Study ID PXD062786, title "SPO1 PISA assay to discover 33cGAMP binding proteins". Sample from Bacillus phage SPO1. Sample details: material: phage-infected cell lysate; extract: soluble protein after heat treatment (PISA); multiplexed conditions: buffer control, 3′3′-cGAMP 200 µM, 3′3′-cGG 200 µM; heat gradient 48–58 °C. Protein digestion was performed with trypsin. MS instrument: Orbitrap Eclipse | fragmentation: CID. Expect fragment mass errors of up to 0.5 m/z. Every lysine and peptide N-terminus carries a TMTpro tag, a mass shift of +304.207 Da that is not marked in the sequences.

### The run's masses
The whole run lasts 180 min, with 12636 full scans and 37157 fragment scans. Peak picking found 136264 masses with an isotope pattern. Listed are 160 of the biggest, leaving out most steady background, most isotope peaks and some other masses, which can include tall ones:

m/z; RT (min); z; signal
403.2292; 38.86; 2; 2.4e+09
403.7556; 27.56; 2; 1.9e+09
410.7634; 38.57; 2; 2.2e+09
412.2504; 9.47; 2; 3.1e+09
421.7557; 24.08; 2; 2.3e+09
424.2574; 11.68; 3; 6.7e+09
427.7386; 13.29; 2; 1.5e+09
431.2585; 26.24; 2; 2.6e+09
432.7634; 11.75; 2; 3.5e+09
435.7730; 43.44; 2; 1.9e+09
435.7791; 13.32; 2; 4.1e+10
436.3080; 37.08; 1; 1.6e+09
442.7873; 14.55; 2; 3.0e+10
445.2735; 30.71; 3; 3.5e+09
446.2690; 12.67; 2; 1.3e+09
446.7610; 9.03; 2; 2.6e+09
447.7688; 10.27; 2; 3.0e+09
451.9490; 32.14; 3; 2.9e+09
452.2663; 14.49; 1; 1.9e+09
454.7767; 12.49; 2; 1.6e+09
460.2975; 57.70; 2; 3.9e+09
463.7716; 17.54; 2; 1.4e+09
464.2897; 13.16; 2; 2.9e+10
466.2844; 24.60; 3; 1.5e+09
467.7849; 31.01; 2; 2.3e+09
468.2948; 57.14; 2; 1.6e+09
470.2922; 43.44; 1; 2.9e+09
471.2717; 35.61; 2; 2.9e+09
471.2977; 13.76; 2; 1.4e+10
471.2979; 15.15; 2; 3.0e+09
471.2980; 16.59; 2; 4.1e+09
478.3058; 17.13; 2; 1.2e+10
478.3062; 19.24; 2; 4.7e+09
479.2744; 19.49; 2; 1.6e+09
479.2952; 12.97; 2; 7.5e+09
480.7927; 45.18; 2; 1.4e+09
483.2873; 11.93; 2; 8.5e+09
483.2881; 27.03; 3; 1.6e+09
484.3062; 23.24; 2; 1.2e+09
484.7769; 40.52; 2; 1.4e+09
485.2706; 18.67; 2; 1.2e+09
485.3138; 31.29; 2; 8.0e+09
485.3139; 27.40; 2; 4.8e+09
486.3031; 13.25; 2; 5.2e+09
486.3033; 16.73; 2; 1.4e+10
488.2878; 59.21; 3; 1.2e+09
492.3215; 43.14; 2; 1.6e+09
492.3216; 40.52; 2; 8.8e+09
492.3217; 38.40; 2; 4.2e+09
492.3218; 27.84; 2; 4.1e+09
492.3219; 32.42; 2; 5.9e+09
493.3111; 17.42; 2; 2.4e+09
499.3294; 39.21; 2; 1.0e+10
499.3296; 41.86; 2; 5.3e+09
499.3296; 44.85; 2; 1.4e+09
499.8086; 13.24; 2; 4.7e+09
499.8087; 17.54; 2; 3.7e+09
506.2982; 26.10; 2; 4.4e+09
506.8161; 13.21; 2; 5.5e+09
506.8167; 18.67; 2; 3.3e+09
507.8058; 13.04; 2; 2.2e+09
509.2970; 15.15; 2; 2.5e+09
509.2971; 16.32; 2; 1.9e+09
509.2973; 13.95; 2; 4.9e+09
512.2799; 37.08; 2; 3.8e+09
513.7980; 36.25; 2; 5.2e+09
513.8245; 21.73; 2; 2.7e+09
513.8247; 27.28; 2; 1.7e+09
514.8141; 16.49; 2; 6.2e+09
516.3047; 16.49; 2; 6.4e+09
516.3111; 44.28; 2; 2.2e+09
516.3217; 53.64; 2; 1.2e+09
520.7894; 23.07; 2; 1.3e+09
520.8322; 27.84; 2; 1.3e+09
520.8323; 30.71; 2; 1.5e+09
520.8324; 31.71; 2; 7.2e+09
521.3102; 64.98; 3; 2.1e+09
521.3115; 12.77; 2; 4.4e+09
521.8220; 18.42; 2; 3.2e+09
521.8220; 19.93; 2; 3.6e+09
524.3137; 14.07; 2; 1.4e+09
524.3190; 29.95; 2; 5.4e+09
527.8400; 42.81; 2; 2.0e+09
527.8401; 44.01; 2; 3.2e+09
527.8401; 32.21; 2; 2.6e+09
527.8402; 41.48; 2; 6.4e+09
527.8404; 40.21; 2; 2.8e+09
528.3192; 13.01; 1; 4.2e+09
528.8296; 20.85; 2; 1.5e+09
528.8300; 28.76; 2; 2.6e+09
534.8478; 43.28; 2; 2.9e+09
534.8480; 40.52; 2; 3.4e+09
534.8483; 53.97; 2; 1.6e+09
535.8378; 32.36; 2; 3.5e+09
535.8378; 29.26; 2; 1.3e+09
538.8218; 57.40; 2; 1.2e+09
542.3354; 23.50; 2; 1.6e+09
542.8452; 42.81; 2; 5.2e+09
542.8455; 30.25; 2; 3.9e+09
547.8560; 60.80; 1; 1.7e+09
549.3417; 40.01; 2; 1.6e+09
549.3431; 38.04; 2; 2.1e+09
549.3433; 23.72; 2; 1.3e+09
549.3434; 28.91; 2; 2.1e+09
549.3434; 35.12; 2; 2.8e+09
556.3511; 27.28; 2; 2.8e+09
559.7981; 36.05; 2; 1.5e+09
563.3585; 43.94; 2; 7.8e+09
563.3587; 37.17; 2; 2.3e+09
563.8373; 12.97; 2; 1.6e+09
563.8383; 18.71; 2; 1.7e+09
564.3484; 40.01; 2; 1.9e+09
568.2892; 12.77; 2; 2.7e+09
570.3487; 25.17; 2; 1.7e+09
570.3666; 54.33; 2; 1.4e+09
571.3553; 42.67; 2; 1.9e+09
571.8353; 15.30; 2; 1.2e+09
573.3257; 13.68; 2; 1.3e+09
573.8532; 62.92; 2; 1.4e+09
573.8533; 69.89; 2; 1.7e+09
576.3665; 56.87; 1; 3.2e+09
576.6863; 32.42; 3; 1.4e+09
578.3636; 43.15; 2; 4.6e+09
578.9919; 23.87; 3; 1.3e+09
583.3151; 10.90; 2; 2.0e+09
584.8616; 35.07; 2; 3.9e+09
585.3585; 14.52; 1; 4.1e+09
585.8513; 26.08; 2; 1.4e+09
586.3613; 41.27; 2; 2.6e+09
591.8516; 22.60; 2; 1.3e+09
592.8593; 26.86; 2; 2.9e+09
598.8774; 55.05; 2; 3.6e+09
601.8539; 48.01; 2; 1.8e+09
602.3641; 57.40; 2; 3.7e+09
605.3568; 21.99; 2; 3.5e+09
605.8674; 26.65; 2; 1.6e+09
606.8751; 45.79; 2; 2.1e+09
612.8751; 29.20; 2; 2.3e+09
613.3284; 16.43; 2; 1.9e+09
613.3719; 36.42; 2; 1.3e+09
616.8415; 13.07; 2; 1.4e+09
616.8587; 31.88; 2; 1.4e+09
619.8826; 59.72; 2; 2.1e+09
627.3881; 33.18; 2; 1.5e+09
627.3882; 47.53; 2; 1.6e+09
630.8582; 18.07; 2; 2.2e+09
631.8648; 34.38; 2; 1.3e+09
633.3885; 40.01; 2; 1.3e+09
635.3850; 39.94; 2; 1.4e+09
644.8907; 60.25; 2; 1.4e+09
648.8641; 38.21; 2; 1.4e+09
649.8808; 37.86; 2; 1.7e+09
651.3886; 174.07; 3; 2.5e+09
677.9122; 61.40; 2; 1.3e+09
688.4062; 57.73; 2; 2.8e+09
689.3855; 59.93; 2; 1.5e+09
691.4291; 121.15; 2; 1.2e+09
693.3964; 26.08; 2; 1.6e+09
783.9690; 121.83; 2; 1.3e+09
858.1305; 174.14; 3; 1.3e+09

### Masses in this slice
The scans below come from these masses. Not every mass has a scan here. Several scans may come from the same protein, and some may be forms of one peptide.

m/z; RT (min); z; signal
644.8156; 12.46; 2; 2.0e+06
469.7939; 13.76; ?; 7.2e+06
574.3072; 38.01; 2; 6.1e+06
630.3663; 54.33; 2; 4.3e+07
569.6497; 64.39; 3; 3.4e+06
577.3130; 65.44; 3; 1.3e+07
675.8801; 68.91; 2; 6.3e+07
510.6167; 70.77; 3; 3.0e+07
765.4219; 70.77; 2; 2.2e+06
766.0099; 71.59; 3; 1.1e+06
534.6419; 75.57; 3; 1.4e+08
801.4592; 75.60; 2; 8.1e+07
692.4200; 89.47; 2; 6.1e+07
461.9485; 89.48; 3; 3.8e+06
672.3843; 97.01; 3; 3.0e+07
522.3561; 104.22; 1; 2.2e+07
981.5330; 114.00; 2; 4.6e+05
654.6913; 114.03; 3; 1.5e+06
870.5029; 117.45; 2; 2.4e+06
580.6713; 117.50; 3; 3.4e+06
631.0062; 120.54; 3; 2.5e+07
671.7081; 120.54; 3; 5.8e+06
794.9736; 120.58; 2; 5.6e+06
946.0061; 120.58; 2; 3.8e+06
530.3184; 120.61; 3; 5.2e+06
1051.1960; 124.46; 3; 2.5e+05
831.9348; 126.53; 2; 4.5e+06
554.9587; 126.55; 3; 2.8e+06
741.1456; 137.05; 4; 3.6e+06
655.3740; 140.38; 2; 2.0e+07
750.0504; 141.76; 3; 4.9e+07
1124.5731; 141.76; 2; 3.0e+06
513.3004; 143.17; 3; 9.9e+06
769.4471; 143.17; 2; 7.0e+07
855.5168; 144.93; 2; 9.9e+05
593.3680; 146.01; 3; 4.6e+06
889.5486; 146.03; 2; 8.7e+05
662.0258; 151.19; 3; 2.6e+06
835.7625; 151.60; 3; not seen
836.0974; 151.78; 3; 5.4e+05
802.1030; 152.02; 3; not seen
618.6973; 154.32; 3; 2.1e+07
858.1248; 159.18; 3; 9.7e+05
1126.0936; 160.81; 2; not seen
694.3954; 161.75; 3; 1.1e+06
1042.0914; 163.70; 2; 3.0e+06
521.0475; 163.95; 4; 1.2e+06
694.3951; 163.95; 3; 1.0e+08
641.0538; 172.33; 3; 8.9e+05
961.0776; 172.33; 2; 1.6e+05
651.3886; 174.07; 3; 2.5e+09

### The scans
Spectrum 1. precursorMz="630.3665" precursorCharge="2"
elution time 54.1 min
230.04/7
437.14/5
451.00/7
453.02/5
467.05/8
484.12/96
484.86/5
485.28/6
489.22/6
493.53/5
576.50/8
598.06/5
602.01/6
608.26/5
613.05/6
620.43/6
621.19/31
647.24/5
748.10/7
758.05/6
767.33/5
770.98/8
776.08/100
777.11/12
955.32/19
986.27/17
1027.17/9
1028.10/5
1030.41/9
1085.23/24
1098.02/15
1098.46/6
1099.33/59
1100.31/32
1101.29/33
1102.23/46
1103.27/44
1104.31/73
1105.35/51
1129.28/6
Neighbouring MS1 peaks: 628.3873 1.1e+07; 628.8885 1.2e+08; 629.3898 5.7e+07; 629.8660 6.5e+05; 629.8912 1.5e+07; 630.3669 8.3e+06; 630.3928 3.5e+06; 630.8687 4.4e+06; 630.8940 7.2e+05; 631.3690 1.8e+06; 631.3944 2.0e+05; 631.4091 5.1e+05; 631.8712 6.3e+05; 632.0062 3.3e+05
ID: PSGTEPLVR
Probability: 98%
Annotated peaks:
m/z 467.05: y_4-NH3
m/z 484.12: y_4
m/z 489.22: b_2
m/z 613.05: y_5
m/z 621.19: prec-H2O++
m/z 647.24: b_4
m/z 748.10: a_5
m/z 758.05: b_5-H2O
m/z 770.98: y_7
m/z 776.08: b_5
m/z 777.11: b_5 13C
m/z 986.27: b_7
m/z 1085.23: b_8

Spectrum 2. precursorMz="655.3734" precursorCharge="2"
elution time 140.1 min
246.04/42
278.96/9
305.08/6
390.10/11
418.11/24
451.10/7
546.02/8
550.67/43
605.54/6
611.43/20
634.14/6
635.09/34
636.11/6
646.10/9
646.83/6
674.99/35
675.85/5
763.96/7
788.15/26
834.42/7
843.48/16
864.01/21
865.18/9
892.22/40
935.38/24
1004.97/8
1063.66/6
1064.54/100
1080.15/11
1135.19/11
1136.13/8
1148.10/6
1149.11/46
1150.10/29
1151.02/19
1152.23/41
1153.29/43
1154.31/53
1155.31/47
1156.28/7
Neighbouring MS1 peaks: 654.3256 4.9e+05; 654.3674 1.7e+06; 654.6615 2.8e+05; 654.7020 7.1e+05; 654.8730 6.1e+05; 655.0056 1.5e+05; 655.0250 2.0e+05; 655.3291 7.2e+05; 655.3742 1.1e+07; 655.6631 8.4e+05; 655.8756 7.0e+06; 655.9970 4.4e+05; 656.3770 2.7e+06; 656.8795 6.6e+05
ID: IQELFEAR
Probability: 99%
Annotated peaks:
m/z 246.04: y_2
m/z 390.10: a_1
m/z 418.11: b_1
m/z 546.02: b_2
m/z 635.09: y_5
m/z 636.11: y_5 13C
m/z 646.10: prec-H2O++
m/z 674.99: b_3
m/z 675.85: b_3 13C
m/z 788.15: b_4
m/z 892.22: y_7
m/z 935.38: b_5
m/z 1064.54: b_6
m/z 1135.19: b_7
m/z 1136.13: b_7 13C

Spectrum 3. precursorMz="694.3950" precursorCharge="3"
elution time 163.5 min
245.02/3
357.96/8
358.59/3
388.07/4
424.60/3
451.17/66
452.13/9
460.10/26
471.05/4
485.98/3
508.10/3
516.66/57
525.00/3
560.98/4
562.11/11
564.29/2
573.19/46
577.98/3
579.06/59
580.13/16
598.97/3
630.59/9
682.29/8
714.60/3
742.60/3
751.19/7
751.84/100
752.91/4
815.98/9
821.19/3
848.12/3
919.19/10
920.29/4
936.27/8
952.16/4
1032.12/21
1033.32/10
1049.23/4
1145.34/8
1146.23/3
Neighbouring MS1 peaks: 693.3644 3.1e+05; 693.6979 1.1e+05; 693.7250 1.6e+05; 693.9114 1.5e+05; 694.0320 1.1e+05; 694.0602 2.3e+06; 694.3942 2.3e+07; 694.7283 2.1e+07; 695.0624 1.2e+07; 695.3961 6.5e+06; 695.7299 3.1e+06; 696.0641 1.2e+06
ID: SVDGANAILDELQK
Probability: 99%
Annotated peaks:
m/z 451.17: y_1 or b_7-H2O++
m/z 460.10: b_7++
m/z 516.66: b_8++
m/z 525.00: y_6++
m/z 562.11: y_2-NH3
m/z 573.19: b_9++
m/z 577.98: a_3
m/z 579.06: y_2
m/z 580.13: y_2 13C
m/z 630.59: b_10++
m/z 742.60: b_12-H2O++
m/z 751.84: b_12++
m/z 815.98: b_13++
m/z 821.19: y_4
m/z 848.12: b_6
m/z 919.19: b_7
m/z 920.29: b_7 13C
m/z 936.27: y_5
m/z 1049.23: y_6
m/z 1145.34: b_9
m/z 1146.23: b_9 13C

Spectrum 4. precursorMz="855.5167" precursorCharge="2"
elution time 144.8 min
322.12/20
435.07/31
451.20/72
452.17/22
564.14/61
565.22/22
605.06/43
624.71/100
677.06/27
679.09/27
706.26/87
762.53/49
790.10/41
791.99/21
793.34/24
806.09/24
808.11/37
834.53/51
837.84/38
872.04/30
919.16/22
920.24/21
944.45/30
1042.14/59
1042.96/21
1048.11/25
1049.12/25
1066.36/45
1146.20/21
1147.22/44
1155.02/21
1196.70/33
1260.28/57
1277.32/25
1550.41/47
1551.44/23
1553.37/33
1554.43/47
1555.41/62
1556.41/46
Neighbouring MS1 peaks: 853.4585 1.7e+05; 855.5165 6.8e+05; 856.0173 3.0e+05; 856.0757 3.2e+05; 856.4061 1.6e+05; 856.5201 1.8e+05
ID: ESGVLQEVLK
Probability: 40%
Annotated peaks:
m/z 451.20: y_1
m/z 452.17: y_1 13C
m/z 564.14: y_2
m/z 565.22: y_2 13C
m/z 677.06: b_4
m/z 790.10: b_5
m/z 1146.20: b_8

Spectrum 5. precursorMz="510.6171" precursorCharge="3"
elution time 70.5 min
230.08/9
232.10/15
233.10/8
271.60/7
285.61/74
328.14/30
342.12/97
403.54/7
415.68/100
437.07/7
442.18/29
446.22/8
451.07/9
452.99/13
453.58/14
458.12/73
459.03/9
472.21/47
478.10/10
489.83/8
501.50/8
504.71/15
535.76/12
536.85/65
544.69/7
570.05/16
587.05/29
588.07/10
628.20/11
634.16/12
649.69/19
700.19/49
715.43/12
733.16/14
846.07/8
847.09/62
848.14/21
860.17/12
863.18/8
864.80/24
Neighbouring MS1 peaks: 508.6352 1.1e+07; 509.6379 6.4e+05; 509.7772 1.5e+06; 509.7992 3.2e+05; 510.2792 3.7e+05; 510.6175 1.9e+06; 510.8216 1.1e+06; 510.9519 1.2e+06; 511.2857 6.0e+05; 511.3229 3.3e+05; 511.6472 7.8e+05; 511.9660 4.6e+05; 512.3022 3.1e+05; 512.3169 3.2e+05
ID: HQIFLEPEGR
Probability: 99%
Annotated peaks:
m/z 232.10: y_2
m/z 285.61: b_2++
m/z 342.12: b_3++
m/z 415.68: b_4++
m/z 442.18: b_1
m/z 458.12: y_4
m/z 459.03: y_4 13C
m/z 472.21: b_5++
m/z 504.71: prec-H2O+++
m/z 535.76: y_9-H2O++
m/z 536.85: b_6++
m/z 544.69: y_9++
m/z 570.05: b_2 or y_5-NH3
m/z 587.05: y_5
m/z 588.07: y_5 13C
m/z 649.69: b_8++
m/z 700.19: y_6
m/z 847.09: y_7
m/z 848.14: y_7 13C

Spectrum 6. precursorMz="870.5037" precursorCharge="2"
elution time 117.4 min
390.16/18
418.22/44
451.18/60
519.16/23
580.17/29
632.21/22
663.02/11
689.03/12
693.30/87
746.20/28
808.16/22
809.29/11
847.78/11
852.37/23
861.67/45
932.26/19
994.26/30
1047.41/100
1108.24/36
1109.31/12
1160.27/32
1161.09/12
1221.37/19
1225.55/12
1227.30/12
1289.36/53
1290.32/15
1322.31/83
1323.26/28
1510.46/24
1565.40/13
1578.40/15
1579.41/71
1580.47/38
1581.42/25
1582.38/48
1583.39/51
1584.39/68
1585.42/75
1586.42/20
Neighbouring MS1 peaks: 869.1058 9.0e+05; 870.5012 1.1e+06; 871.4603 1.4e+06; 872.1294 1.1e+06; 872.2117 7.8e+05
ID: ITLNGEDIEK
Probability: 99%
Annotated peaks:
m/z 390.16: a_1
m/z 418.22: b_1
m/z 451.18: y_1
m/z 519.16: b_2
m/z 580.17: y_2
m/z 632.21: b_3
m/z 693.30: y_3
m/z 746.20: b_4
m/z 808.16: y_4
m/z 809.29: y_4 13C
m/z 861.67: prec-H2O++
m/z 932.26: b_6
m/z 994.26: y_6
m/z 1047.41: b_7
m/z 1108.24: y_7
m/z 1109.31: y_7 13C
m/z 1160.27: b_8
m/z 1161.09: b_8 13C
m/z 1221.37: y_8
m/z 1289.36: b_9
m/z 1290.32: b_9 13C
m/z 1322.31: y_9
m/z 1323.26: y_9 13C

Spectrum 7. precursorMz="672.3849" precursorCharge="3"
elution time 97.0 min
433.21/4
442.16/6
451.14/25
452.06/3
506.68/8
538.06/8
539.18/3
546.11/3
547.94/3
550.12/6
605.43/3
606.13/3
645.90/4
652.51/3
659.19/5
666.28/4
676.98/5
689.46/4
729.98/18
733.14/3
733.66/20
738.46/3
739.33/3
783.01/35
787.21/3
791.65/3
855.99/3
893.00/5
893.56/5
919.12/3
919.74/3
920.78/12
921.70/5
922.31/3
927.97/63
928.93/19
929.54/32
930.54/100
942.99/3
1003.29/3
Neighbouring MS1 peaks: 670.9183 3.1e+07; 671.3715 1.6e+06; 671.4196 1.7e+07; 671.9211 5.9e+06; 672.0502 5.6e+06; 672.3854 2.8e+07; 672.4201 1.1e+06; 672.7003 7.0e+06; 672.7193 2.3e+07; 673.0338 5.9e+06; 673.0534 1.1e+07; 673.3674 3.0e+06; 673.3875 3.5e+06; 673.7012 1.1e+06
ID: QLIQSEEEFKR
Probability: 90%
Annotated peaks:
m/z 433.21: b_1
m/z 506.68: y_5++
m/z 546.11: b_2
m/z 659.19: b_3
m/z 783.01: y_10-H2O++
m/z 787.21: b_4
m/z 920.78: b_10++
m/z 1003.29: b_6

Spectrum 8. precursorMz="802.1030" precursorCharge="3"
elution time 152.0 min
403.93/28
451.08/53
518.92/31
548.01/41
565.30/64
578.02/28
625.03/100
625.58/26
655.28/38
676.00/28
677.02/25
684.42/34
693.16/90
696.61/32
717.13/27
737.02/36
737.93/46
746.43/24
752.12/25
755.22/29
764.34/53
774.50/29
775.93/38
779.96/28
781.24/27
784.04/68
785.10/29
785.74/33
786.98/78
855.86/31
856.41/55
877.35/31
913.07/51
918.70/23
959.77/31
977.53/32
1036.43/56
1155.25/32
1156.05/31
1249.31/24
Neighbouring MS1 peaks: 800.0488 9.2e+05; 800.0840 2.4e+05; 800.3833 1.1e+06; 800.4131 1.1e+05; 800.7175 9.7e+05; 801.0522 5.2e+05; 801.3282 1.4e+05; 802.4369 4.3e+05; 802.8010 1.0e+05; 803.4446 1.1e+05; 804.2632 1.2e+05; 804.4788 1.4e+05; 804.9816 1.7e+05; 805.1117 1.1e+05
ID: EGDAVFINVN(+0.98)YAIQNK
Probability: 65%
Alternative assignments: EGDAVFIN(+0.98)VNYAIQNK (prob. 30%)
Annotated peaks, taking the likeliest candidate:
m/z 403.93: y_4++
m/z 451.08: y_1
m/z 565.30: y_2
m/z 578.02: a_3 or y_7++
m/z 625.03: b_9++
m/z 693.16: y_3
m/z 755.22: b_11-H2O++
m/z 764.34: b_11++
m/z 856.41: b_13++
m/z 877.35: y_5
m/z 977.53: b_15++
m/z 1036.43: b_7
m/z 1155.25: y_7
m/z 1249.31: b_9

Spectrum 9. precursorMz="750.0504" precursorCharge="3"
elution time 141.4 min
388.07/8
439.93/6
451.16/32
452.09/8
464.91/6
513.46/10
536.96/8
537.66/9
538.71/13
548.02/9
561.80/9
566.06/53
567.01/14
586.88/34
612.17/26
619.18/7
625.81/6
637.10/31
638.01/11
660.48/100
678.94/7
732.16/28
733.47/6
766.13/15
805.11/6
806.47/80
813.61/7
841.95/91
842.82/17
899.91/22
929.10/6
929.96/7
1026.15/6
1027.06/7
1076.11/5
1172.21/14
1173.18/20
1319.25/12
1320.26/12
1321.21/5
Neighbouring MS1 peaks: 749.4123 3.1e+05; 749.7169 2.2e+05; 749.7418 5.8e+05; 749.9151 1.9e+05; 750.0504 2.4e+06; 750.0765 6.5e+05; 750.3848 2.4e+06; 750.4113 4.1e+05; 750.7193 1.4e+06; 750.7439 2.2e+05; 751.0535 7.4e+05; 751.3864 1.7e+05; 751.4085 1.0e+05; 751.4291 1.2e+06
ID: FSNEQYVFYEADK
Probability: 99%
Annotated peaks:
m/z 451.16: y_1
m/z 464.91: y_5++
m/z 537.66: b_6++
m/z 538.71: y_6++
m/z 548.02: y_2-H2O
m/z 566.06: y_2
m/z 567.01: y_2 13C
m/z 586.88: b_7++
m/z 619.18: y_3-H2O
m/z 637.10: y_3
m/z 638.01: y_3 13C
m/z 660.48: b_8++
m/z 766.13: y_4
m/z 806.47: b_10++
m/z 841.95: b_11++
m/z 899.91: b_12++
m/z 929.10: y_5
m/z 1076.11: y_6
m/z 1172.21: b_7
m/z 1319.25: b_8

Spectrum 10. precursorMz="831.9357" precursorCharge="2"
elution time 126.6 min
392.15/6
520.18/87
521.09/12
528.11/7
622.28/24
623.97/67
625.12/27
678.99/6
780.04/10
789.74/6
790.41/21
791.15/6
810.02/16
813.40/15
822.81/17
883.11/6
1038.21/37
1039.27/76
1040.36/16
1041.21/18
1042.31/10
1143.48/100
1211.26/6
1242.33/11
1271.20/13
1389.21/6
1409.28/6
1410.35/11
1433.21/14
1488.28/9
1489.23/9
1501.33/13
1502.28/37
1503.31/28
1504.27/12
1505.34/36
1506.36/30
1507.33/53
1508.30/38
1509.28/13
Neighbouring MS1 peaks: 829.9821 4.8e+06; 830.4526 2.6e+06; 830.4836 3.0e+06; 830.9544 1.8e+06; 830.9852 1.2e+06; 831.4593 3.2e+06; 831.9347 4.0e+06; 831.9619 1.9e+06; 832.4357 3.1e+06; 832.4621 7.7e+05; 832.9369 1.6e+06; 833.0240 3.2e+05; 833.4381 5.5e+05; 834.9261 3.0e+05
ID: STEGTTFDVFVR
Probability: 99%
Annotated peaks:
m/z 392.15: b_1
m/z 520.18: y_4
m/z 521.09: y_4 13C
m/z 622.28: b_3
m/z 678.99: b_4
m/z 780.04: b_5
m/z 822.81: prec-H2O++
m/z 883.11: y_7
m/z 1041.21: y_9
m/z 1042.31: y_9 13C
m/z 1143.48: b_8
m/z 1242.33: b_9

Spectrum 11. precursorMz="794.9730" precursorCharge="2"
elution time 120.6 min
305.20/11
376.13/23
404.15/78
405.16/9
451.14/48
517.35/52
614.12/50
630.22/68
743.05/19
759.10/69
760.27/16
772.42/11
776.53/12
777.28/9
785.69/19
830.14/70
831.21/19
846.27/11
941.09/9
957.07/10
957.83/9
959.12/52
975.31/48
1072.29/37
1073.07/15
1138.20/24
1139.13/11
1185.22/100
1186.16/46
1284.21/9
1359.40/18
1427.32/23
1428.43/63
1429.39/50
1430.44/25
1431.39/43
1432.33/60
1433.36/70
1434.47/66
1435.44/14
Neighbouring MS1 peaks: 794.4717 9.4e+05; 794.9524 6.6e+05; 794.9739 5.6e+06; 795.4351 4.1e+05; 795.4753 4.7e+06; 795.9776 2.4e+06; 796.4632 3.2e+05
ID: VLLESEYK
Probability: 99%
Annotated peaks:
m/z 376.13: a_1
m/z 404.15: b_1
m/z 405.16: b_1 13C
m/z 451.14: y_1
m/z 517.35: b_2
m/z 614.12: y_2
m/z 630.22: b_3
m/z 743.05: y_3
m/z 759.10: b_4
m/z 760.27: b_4 13C
m/z 785.69: prec-H2O++
m/z 830.14: y_4
m/z 831.21: y_4 13C
m/z 846.27: b_5
m/z 941.09: y_5-H2O
m/z 959.12: y_5
m/z 975.31: b_6
m/z 1072.29: y_6
m/z 1138.20: b_7
m/z 1139.13: b_7 13C
m/z 1185.22: y_7
m/z 1186.16: y_7 13C

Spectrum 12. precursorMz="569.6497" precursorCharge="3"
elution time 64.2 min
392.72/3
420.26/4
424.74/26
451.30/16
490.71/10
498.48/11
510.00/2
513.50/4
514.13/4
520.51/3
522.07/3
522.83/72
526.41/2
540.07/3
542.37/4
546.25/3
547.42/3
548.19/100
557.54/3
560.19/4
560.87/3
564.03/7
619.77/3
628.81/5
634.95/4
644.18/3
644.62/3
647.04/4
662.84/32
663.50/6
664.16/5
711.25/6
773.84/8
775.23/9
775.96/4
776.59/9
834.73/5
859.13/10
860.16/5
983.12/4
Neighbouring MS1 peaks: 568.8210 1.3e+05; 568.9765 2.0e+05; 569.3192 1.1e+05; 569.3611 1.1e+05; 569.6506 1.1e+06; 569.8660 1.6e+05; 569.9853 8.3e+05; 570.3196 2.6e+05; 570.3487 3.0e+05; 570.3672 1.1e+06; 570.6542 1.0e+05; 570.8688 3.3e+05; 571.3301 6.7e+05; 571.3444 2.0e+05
ID: DQDPVHM(+15.99)LK
Probability: 99%
Annotated peaks:
m/z 420.26: b_1
m/z 424.74: y_4++
m/z 451.30: y_1
m/z 498.48: b_6++
m/z 522.83: y_6++
m/z 546.25: y_2-H2O
m/z 548.19: b_2
m/z 628.81: b_8++
m/z 644.18: y_8++
m/z 711.25: y_3
m/z 859.13: b_5
m/z 860.16: b_5 13C

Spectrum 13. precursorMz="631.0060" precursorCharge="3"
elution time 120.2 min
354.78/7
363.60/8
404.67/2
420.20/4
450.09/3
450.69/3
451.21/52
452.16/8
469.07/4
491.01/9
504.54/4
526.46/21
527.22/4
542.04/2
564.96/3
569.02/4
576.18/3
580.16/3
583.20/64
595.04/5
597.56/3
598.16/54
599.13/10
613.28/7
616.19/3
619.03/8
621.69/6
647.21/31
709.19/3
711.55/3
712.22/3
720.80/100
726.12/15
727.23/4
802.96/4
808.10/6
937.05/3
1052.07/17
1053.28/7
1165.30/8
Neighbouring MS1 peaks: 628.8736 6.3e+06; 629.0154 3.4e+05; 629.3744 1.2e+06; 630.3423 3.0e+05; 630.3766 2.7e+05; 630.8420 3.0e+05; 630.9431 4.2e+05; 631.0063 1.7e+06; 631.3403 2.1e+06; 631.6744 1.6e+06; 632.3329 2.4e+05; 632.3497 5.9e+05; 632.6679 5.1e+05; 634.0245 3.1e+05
ID: DAPGYEDLQFK
Probability: 99%
Annotated peaks:
m/z 363.60: y_3++
m/z 404.67: b_5++
m/z 451.21: y_1
m/z 452.16: y_1 13C
m/z 491.01: b_2
m/z 526.46: b_7++
m/z 542.04: y_6++
m/z 580.16: y_2-H2O
m/z 583.20: b_8++
m/z 598.16: y_2
m/z 599.13: y_2 13C
m/z 647.21: b_9++
m/z 709.19: y_3-NH3
m/z 720.80: b_10++
m/z 726.12: y_3
m/z 727.23: y_3 13C
m/z 808.10: b_5
m/z 1052.07: b_7
m/z 1165.30: b_8

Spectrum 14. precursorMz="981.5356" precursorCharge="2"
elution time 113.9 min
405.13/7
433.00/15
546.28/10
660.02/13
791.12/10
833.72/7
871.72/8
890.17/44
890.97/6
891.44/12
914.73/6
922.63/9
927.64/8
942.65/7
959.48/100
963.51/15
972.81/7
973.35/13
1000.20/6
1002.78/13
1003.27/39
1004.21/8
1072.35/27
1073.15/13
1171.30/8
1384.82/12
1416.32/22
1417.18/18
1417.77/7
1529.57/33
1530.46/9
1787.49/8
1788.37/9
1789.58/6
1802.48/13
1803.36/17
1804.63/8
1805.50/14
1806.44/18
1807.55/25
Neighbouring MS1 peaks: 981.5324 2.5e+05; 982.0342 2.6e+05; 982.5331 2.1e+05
ID: QLNTEIPAPVQYER
Probability: 99%
Annotated peaks:
m/z 405.13: a_1
m/z 433.00: b_1
m/z 546.28: b_2
m/z 660.02: b_3
m/z 791.12: y_6
m/z 890.17: b_5
m/z 959.48: y_8
m/z 1003.27: b_6
m/z 1004.21: b_6 13C
m/z 1072.35: y_9
m/z 1171.30: b_8
m/z 1416.32: y_12
m/z 1417.18: y_12 13C
m/z 1529.57: y_13
m/z 1530.46: y_13 13C
m/z 1787.49: b_13
m/z 1788.37: b_13 13C

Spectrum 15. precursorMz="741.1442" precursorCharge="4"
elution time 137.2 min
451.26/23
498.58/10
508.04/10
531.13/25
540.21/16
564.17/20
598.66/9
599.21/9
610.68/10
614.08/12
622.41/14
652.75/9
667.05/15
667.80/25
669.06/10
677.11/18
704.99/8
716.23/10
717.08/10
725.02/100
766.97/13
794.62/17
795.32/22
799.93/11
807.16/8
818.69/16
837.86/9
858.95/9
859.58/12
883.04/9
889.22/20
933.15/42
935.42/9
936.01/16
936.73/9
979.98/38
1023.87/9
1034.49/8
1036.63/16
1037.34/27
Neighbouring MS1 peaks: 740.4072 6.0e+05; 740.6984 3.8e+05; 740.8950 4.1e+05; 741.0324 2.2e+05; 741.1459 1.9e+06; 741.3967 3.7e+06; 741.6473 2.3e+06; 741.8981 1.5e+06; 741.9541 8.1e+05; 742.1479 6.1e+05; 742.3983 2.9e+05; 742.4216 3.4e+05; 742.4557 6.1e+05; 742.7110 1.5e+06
ID: EM(+15.99)GEQTTFEVGVHGLHPDLIK
Probability: 99%
Annotated peaks:
m/z 564.17: y_2
m/z 598.66: y_8++
m/z 677.11: y_3
m/z 766.97: b_4
m/z 859.58: y_13++
m/z 883.04: b_13++
m/z 889.22: y_5
m/z 933.15: y_14++
m/z 1036.63: b_16++

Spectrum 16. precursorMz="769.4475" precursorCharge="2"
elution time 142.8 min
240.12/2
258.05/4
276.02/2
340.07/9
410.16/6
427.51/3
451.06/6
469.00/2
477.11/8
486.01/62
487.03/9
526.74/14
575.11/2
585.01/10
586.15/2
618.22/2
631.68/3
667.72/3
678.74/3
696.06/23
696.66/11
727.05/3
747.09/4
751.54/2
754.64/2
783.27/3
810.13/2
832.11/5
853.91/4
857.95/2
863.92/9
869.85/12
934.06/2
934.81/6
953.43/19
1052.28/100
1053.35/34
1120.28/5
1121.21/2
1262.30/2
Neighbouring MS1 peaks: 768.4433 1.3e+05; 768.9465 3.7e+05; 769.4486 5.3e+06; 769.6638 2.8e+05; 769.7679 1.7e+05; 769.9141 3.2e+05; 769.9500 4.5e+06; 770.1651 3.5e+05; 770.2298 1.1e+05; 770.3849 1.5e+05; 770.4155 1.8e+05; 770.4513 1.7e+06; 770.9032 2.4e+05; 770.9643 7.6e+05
ID: LLHDAVVPLEQ
Probability: 99%
Annotated peaks:
m/z 258.05: y_2-H2O
m/z 276.02: y_2
m/z 427.51: b_5++
m/z 477.11: b_6++
m/z 486.01: y_4
m/z 487.03: y_4 13C
m/z 526.74: b_7++
m/z 585.01: y_5
m/z 586.15: y_5 13C
m/z 631.68: b_9++
m/z 696.06: b_10++
m/z 783.27: b_4
m/z 953.43: b_6
m/z 1052.28: b_7
m/z 1053.35: b_7 13C
m/z 1120.28: y_10
m/z 1121.21: y_10 13C

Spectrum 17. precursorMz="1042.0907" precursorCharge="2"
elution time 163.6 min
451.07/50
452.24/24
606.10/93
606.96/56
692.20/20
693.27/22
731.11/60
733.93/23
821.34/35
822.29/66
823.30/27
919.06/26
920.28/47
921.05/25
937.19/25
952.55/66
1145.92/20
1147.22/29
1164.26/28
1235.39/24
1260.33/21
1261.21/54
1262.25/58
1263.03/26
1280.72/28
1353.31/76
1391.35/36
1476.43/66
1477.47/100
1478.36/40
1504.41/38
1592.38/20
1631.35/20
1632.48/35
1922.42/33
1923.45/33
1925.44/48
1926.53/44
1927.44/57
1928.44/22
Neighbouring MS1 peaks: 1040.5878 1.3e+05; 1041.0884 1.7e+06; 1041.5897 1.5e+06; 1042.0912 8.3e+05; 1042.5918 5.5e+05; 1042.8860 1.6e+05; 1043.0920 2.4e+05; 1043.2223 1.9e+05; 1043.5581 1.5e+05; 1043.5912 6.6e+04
ID: SVDGANAILDELQK at M+2
Probability: 55%
Annotated peaks:
m/z 451.07: y_1
m/z 606.10: b_3
m/z 692.20: y_3
m/z 733.93: b_5
m/z 821.34: y_4
m/z 919.06: b_7
m/z 1260.33: b_10

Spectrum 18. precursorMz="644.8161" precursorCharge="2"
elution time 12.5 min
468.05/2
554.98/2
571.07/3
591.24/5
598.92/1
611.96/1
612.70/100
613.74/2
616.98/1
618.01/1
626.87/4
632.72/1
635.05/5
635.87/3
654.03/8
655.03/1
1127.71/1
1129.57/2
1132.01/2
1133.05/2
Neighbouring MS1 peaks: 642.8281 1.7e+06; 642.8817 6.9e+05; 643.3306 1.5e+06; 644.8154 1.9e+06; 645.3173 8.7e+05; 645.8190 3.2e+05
ID: YADQM(+15.99)GQR
Probability: 90%
Annotated peaks:
m/z 635.05: y_5
m/z 654.03: b_3
m/z 655.03: b_3 13C

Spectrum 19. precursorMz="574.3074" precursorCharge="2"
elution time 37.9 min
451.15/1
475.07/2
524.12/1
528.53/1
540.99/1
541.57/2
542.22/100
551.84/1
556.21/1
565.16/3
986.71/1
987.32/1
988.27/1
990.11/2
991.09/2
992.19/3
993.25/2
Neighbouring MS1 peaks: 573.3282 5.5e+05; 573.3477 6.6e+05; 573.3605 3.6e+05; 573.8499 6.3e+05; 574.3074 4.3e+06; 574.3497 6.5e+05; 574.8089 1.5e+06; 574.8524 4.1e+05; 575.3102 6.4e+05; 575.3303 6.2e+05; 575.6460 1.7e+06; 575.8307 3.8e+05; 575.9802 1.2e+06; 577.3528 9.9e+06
ID: TYSLGM(+15.99)R
Probability: 60%
Annotated peaks:
m/z 475.07: y_4-NH3
m/z 541.57: a_2
m/z 565.16: prec-H2O++

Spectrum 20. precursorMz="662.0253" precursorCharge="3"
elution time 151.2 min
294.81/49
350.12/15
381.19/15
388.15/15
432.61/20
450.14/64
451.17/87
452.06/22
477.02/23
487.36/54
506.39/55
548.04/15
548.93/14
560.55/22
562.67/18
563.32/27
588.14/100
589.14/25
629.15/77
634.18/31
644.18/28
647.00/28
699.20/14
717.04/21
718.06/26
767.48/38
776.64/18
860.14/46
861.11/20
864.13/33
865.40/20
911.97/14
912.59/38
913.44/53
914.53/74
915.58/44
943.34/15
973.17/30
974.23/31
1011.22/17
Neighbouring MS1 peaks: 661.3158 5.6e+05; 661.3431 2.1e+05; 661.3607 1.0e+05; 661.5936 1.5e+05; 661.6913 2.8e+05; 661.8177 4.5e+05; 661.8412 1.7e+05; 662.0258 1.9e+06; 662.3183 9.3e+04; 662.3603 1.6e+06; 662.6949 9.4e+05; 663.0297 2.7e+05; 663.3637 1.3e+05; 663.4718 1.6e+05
ID: DEDPVLFFEHK
Probability: 99%
Annotated peaks:
m/z 381.19: b_4++
m/z 432.61: y_4++
m/z 451.17: y_1
m/z 452.06: y_1 13C
m/z 487.36: b_6++
m/z 506.39: y_5++
m/z 560.55: b_7++
m/z 562.67: y_6++
m/z 588.14: y_2
m/z 589.14: y_2 13C
m/z 634.18: b_8++
m/z 699.20: y_3-H2O or b_9++
m/z 717.04: y_3
m/z 718.06: y_9++
m/z 767.48: b_10++
m/z 860.14: b_5
m/z 861.11: b_5 13C
m/z 864.13: y_4
m/z 973.17: b_6
m/z 1011.22: y_5

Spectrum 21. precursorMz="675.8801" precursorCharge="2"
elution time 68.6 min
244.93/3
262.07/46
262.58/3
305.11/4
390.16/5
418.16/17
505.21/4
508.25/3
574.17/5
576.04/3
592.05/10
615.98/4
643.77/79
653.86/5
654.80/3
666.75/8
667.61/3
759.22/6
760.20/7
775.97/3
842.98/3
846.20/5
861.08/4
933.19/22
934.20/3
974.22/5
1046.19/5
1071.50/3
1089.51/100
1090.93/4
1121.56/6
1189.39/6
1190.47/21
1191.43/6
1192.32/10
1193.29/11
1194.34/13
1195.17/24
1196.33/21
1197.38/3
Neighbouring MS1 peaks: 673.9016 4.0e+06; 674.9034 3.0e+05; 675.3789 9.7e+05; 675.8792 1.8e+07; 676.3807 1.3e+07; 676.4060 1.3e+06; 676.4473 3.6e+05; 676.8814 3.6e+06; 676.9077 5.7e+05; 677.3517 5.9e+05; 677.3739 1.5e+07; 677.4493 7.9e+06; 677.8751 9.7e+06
ID: LSEIVESNR
Probability: 55%
Annotated peaks:
m/z 390.16: a_1
m/z 418.16: b_1
m/z 666.75: prec-H2O++
m/z 933.19: y_8
m/z 934.20: y_8 13C

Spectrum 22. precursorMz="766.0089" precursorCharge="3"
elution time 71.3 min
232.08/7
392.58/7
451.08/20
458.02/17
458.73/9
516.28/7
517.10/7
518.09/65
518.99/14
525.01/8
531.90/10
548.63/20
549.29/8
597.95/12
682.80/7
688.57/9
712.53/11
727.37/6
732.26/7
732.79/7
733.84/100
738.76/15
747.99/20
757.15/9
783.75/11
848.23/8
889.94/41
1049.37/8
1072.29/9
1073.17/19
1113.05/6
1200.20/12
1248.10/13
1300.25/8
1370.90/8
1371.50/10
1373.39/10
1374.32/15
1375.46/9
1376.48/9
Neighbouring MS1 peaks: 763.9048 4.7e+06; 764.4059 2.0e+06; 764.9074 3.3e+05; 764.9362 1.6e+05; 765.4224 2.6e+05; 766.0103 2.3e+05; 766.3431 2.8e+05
ID: not identified

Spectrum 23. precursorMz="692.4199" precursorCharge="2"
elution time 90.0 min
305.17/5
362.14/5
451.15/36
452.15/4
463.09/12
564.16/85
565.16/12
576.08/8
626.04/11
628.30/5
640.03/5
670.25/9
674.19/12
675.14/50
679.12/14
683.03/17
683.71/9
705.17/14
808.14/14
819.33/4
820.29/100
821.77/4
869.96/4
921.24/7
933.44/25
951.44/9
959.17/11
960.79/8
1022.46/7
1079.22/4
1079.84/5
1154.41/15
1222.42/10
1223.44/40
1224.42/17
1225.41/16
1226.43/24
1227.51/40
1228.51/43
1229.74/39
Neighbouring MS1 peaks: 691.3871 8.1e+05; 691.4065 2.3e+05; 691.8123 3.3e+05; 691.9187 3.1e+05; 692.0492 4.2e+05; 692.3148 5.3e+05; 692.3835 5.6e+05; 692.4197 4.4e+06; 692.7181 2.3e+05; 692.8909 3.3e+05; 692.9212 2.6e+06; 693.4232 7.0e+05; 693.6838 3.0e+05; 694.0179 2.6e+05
ID: GTLEDIK
Probability: 99%
Annotated peaks:
m/z 362.14: b_1
m/z 451.15: y_1
m/z 452.15: y_1 13C
m/z 463.09: b_2
m/z 564.16: y_2
m/z 565.16: y_2 13C
m/z 576.08: b_3
m/z 679.12: y_3
m/z 683.03: prec-H2O++
m/z 705.17: b_4
m/z 808.14: y_4
m/z 820.29: b_5
m/z 921.24: y_5
m/z 933.44: b_6
m/z 1022.46: y_6

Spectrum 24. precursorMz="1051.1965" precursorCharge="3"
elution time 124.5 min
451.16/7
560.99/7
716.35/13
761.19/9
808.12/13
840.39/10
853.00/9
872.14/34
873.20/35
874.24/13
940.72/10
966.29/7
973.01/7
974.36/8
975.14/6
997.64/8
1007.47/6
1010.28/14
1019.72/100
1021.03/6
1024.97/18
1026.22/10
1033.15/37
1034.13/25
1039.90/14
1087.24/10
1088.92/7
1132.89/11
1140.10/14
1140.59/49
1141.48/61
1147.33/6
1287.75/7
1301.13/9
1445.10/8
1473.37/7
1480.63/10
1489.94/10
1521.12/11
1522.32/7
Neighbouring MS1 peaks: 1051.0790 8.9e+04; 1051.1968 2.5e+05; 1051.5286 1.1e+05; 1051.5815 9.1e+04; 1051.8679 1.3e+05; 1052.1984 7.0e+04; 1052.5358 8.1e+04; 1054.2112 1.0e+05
ID: QLLGSNETGSSAAGTNSNANTPTLDSLAR
Probability: 90%
Annotated peaks:
m/z 560.99: y_5
m/z 716.35: b_4
m/z 840.39: b_15++
m/z 872.14: y_8
m/z 940.72: b_17++
m/z 974.36: y_20++
m/z 997.64: b_18++
m/z 1033.15: b_19++
m/z 1087.24: y_10
m/z 1140.59: b_21++
m/z 1141.48: y_11-NH3
m/z 1147.33: b_8
m/z 1473.37: y_14

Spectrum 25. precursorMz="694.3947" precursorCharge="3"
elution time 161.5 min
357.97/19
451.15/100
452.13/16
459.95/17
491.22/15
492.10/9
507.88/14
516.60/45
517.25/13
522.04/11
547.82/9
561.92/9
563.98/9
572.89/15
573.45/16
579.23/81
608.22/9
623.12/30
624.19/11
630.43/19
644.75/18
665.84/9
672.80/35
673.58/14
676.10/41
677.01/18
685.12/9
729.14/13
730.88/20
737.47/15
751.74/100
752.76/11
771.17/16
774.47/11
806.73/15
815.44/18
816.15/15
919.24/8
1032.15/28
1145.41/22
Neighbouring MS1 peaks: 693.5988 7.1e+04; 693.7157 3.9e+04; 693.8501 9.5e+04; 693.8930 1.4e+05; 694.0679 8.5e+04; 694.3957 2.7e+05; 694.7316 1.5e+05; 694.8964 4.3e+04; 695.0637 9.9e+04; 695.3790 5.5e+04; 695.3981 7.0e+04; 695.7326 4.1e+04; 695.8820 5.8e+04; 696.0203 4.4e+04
Same precursor as scan 3, but 2 min earlier. Shared peaks include scan 3's b_7, b_8++, b_9, b_12++ and y_2.
ID: SVDGANAILDELQK
Probability: 90%
Annotated peaks:
m/z 451.15: y_1
m/z 452.13: y_1 13C
m/z 491.22: b_2
m/z 507.88: b_8-H2O++
m/z 516.60: b_8++
m/z 572.89: y_7-H2O++ or b_9++
m/z 579.23: y_2
m/z 608.22: y_8-H2O++
m/z 751.74: b_12++
m/z 919.24: b_7
m/z 1145.41: b_9

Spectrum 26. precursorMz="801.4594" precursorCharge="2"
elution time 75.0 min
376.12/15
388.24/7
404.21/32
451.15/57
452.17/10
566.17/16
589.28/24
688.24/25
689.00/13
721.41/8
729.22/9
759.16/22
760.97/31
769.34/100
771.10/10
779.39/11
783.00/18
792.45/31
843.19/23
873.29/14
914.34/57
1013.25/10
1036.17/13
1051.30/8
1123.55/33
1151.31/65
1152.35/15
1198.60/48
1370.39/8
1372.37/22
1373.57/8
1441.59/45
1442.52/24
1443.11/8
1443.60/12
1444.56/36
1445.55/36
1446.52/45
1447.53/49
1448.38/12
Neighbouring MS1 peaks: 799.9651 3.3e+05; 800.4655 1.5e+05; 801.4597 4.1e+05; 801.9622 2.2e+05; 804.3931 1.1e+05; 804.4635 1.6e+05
ID: VGQVANYDK
Probability: 99%
Annotated peaks:
m/z 376.12: a_1
m/z 404.21: b_1
m/z 451.15: y_1
m/z 452.17: y_1 13C
m/z 566.17: y_2
m/z 589.28: b_3
m/z 688.24: b_4
m/z 729.22: y_3
m/z 759.16: b_5
m/z 792.45: prec-H2O++
m/z 843.19: y_4
m/z 873.29: b_6
m/z 914.34: y_5
m/z 1013.25: y_6
m/z 1036.17: b_7
m/z 1151.31: b_8
m/z 1152.35: b_8 13C
m/z 1198.60: y_8

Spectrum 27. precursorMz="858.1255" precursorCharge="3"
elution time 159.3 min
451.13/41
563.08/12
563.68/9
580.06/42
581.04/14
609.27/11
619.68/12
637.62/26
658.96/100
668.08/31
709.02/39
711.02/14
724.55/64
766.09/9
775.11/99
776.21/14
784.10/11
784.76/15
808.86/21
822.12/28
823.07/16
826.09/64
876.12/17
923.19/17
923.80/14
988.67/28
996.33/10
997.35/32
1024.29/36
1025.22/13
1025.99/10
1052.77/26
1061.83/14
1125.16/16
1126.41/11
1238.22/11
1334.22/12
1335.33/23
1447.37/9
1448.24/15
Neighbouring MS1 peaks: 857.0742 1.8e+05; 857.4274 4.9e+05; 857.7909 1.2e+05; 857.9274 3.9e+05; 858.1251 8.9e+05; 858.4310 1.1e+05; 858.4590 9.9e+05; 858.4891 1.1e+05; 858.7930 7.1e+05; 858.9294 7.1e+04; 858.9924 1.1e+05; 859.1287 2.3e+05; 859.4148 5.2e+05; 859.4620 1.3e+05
ID: VGDQAPDFTVLTN(+0.98)SLEEK
Probability: 40%
Annotated peaks:
m/z 451.13: y_1
m/z 563.08: y_2-NH3 or y_7++
m/z 580.06: y_2
m/z 581.04: y_2 13C
m/z 609.27: b_9-H2O++
m/z 619.68: y_8++
m/z 658.96: b_10-H2O++
m/z 668.08: b_10++
m/z 709.02: y_3
m/z 724.55: b_11++
m/z 775.11: b_5
m/z 776.21: b_5 13C
m/z 822.12: y_4
m/z 823.07: y_4 13C
m/z 876.12: b_14++
m/z 923.19: b_15-H2O++
m/z 997.35: b_16++
m/z 1024.29: y_6
m/z 1025.22: y_6 13C
m/z 1061.83: b_17++
m/z 1125.16: y_7
m/z 1238.22: y_8
m/z 1334.22: b_10
m/z 1447.37: b_11

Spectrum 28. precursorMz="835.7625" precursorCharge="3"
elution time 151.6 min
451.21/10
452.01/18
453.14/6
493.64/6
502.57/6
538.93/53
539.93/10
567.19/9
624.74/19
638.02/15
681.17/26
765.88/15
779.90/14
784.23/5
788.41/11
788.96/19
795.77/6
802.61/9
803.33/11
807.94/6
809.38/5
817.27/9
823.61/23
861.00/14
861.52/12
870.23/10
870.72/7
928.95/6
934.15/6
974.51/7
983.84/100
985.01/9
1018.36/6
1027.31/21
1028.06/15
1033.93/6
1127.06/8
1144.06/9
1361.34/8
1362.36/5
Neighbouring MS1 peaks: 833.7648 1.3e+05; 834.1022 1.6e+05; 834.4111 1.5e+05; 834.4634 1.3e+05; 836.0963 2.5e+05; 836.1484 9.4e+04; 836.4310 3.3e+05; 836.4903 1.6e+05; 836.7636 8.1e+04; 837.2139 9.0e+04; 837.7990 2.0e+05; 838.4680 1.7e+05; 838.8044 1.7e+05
ID: LISEGSLEDINTYQVSYNR
Probability: 90%
Annotated peaks:
m/z 452.01: y_3
m/z 453.14: y_3 13C
m/z 502.57: b_7++
m/z 538.93: y_4
m/z 539.93: y_4 13C
m/z 567.19: b_8++
m/z 624.74: b_9++
m/z 638.02: y_5
m/z 681.17: b_10++
m/z 779.90: b_12-H2O++
m/z 788.96: b_12++
m/z 807.94: y_13++
m/z 870.23: b_13++
m/z 928.95: y_7
m/z 934.15: b_14++
m/z 983.84: b_15++
m/z 1018.36: b_16-H2O++
m/z 1027.31: b_16++
m/z 1144.06: y_9
m/z 1361.34: b_10
m/z 1362.36: b_10 13C

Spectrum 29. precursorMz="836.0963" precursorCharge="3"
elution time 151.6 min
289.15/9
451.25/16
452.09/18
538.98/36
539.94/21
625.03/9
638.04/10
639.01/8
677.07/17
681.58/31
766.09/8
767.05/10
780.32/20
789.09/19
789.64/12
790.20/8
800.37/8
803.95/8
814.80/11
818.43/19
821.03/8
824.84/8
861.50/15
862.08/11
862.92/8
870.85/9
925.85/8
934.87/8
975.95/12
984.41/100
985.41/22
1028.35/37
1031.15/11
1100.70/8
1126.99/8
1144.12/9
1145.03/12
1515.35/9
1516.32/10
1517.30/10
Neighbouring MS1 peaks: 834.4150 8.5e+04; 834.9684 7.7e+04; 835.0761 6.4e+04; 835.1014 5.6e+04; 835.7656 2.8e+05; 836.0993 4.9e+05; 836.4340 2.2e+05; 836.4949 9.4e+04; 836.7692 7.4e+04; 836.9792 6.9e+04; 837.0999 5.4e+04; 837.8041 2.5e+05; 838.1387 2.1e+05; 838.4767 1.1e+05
ID: LISEGSLEDINTYQVSYNR at M+1
Probability: 85%
Annotated peaks:
m/z 289.15: y_2
m/z 452.09: y_3
m/z 538.98: y_4
m/z 625.03: b_9++
m/z 638.04: y_5
m/z 681.58: b_10++
m/z 766.09: y_6
m/z 789.09: b_12++
m/z 861.50: b_13-H2O++
m/z 870.85: y_15-H2O++ or b_13++
m/z 934.87: b_14++
m/z 984.41: b_15++
m/z 1144.12: y_9

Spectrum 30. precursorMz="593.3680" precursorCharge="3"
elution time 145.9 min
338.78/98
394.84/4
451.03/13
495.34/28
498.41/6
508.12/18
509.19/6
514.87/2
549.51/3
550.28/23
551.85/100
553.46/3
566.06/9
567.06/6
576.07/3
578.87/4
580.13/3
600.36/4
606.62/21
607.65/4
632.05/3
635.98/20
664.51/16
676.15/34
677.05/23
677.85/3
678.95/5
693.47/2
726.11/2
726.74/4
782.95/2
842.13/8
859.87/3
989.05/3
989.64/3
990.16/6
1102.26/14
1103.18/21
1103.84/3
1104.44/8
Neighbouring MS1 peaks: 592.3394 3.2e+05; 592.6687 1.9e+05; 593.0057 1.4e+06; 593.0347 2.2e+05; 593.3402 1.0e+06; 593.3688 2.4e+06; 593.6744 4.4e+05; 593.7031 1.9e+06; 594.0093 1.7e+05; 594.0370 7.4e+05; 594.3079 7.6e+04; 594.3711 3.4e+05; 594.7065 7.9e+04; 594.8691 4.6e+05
ID: VILTEELPAGK
Probability: 90%
Annotated peaks:
m/z 338.78: y_4++
m/z 451.03: y_1
m/z 495.34: b_6++
m/z 508.12: y_2
m/z 509.19: y_2 13C
m/z 551.85: b_7++
m/z 566.06: y_8-NH3++ or y_8-H2O++
m/z 600.36: b_8++
m/z 635.98: b_9++
m/z 664.51: b_10++
m/z 676.15: y_4
m/z 1102.26: b_7

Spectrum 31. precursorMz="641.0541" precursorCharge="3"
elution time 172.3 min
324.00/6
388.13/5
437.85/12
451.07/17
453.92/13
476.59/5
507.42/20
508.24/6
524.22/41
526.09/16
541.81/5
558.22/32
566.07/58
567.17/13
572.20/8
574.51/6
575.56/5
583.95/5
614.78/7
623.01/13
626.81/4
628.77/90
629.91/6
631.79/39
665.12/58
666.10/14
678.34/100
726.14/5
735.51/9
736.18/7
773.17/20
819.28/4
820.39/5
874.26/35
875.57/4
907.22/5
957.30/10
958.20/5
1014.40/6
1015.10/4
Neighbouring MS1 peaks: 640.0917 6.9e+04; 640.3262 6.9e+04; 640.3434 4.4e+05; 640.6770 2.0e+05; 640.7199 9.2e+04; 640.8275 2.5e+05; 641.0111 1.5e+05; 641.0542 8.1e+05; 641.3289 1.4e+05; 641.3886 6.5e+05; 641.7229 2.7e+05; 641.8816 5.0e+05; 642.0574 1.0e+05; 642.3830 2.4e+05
ID: IIEITPN(+0.98)GIVDK
Probability: 90%
Annotated peaks:
m/z 451.07: y_1
m/z 524.22: y_7++
m/z 566.07: y_2
m/z 567.17: y_2 13C
m/z 572.20: b_8++
m/z 574.51: y_8++
m/z 628.77: b_9++
m/z 631.79: y_9++
m/z 665.12: y_3
m/z 666.10: y_3 13C
m/z 678.34: b_10++
m/z 735.51: b_11++
m/z 773.17: b_4
m/z 874.26: b_5

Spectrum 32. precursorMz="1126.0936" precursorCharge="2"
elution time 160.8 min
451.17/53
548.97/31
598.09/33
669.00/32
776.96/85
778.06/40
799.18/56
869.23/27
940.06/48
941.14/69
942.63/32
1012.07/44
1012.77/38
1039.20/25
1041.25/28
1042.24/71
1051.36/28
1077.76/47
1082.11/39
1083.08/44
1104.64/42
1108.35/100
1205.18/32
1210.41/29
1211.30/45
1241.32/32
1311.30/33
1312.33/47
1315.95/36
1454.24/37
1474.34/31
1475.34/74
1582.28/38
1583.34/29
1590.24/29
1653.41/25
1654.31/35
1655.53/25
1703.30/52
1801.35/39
ID: EDIDYAAQTAAEAFK
Probability: 99%
Annotated peaks:
m/z 451.17: y_1
m/z 548.97: b_2
m/z 598.09: y_2
m/z 669.00: y_3
m/z 776.96: b_4
m/z 778.06: b_4 13C
m/z 869.23: y_5
m/z 940.06: b_5 or y_6
m/z 1041.25: y_7
m/z 1082.11: b_7
m/z 1210.41: b_8
m/z 1311.30: y_10 or b_9
m/z 1474.34: y_11
m/z 1582.28: b_12
m/z 1583.34: b_12 13C
m/z 1653.41: b_13

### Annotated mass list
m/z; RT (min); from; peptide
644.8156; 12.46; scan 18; YADQM(+15.99)GQR
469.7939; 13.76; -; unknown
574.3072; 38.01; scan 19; TYSLGM(+15.99)R (uncertain)
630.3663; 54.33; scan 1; PSGTEPLVR
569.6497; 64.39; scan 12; DQDPVHM(+15.99)LK
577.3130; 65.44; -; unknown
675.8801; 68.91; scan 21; LSEIVESNR (uncertain)
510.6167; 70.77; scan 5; HQIFLEPEGR
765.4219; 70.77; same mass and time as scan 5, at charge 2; HQIFLEPEGR
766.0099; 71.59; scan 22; unknown
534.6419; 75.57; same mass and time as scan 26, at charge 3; VGQVANYDK
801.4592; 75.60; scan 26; VGQVANYDK
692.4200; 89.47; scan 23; GTLEDIK
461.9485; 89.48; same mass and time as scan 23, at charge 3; GTLEDIK
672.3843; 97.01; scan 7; QLIQSEEEFKR
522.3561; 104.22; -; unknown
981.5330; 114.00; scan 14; QLNTEIPAPVQYER
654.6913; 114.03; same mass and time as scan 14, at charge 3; QLNTEIPAPVQYER
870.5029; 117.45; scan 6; ITLNGEDIEK
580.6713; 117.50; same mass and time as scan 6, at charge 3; ITLNGEDIEK
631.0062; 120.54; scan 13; DAPGYEDLQFK
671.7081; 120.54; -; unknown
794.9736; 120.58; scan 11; VLLESEYK
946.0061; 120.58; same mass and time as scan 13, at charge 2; DAPGYEDLQFK
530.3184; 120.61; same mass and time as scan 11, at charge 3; VLLESEYK
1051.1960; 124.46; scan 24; QLLGSNETGSSAAGTNSNANTPTLDSLAR
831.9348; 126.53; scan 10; STEGTTFDVFVR
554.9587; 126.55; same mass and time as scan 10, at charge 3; STEGTTFDVFVR
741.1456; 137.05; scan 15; EM(+15.99)GEQTTFEVGVHGLHPDLIK
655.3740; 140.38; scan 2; IQELFEAR
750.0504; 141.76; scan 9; FSNEQYVFYEADK
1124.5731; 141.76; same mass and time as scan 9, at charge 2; FSNEQYVFYEADK
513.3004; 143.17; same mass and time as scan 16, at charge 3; LLHDAVVPLEQ
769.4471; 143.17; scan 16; LLHDAVVPLEQ
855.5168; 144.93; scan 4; ESGVLQEVLK (only a guess)
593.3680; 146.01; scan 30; VILTEELPAGK
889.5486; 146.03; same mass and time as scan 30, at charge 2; VILTEELPAGK
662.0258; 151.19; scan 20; DEDPVLFFEHK
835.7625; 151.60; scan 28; LISEGSLEDINTYQVSYNR
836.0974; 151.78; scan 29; LISEGSLEDINTYQVSYNR at M+1
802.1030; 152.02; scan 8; EGDAVFINVN(+0.98)YAIQNK (site uncertain)
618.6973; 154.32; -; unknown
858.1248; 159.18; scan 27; VGDQAPDFTVLTN(+0.98)SLEEK (only a guess)
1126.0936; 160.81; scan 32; EDIDYAAQTAAEAFK
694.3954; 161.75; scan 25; SVDGANAILDELQK
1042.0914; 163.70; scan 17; SVDGANAILDELQK at M+2 (uncertain)
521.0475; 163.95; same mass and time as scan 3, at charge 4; SVDGANAILDELQK
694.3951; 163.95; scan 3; SVDGANAILDELQK
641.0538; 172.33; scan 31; IIEITPN(+0.98)GIVDK
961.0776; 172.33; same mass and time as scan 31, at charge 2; IIEITPN(+0.98)GIVDK
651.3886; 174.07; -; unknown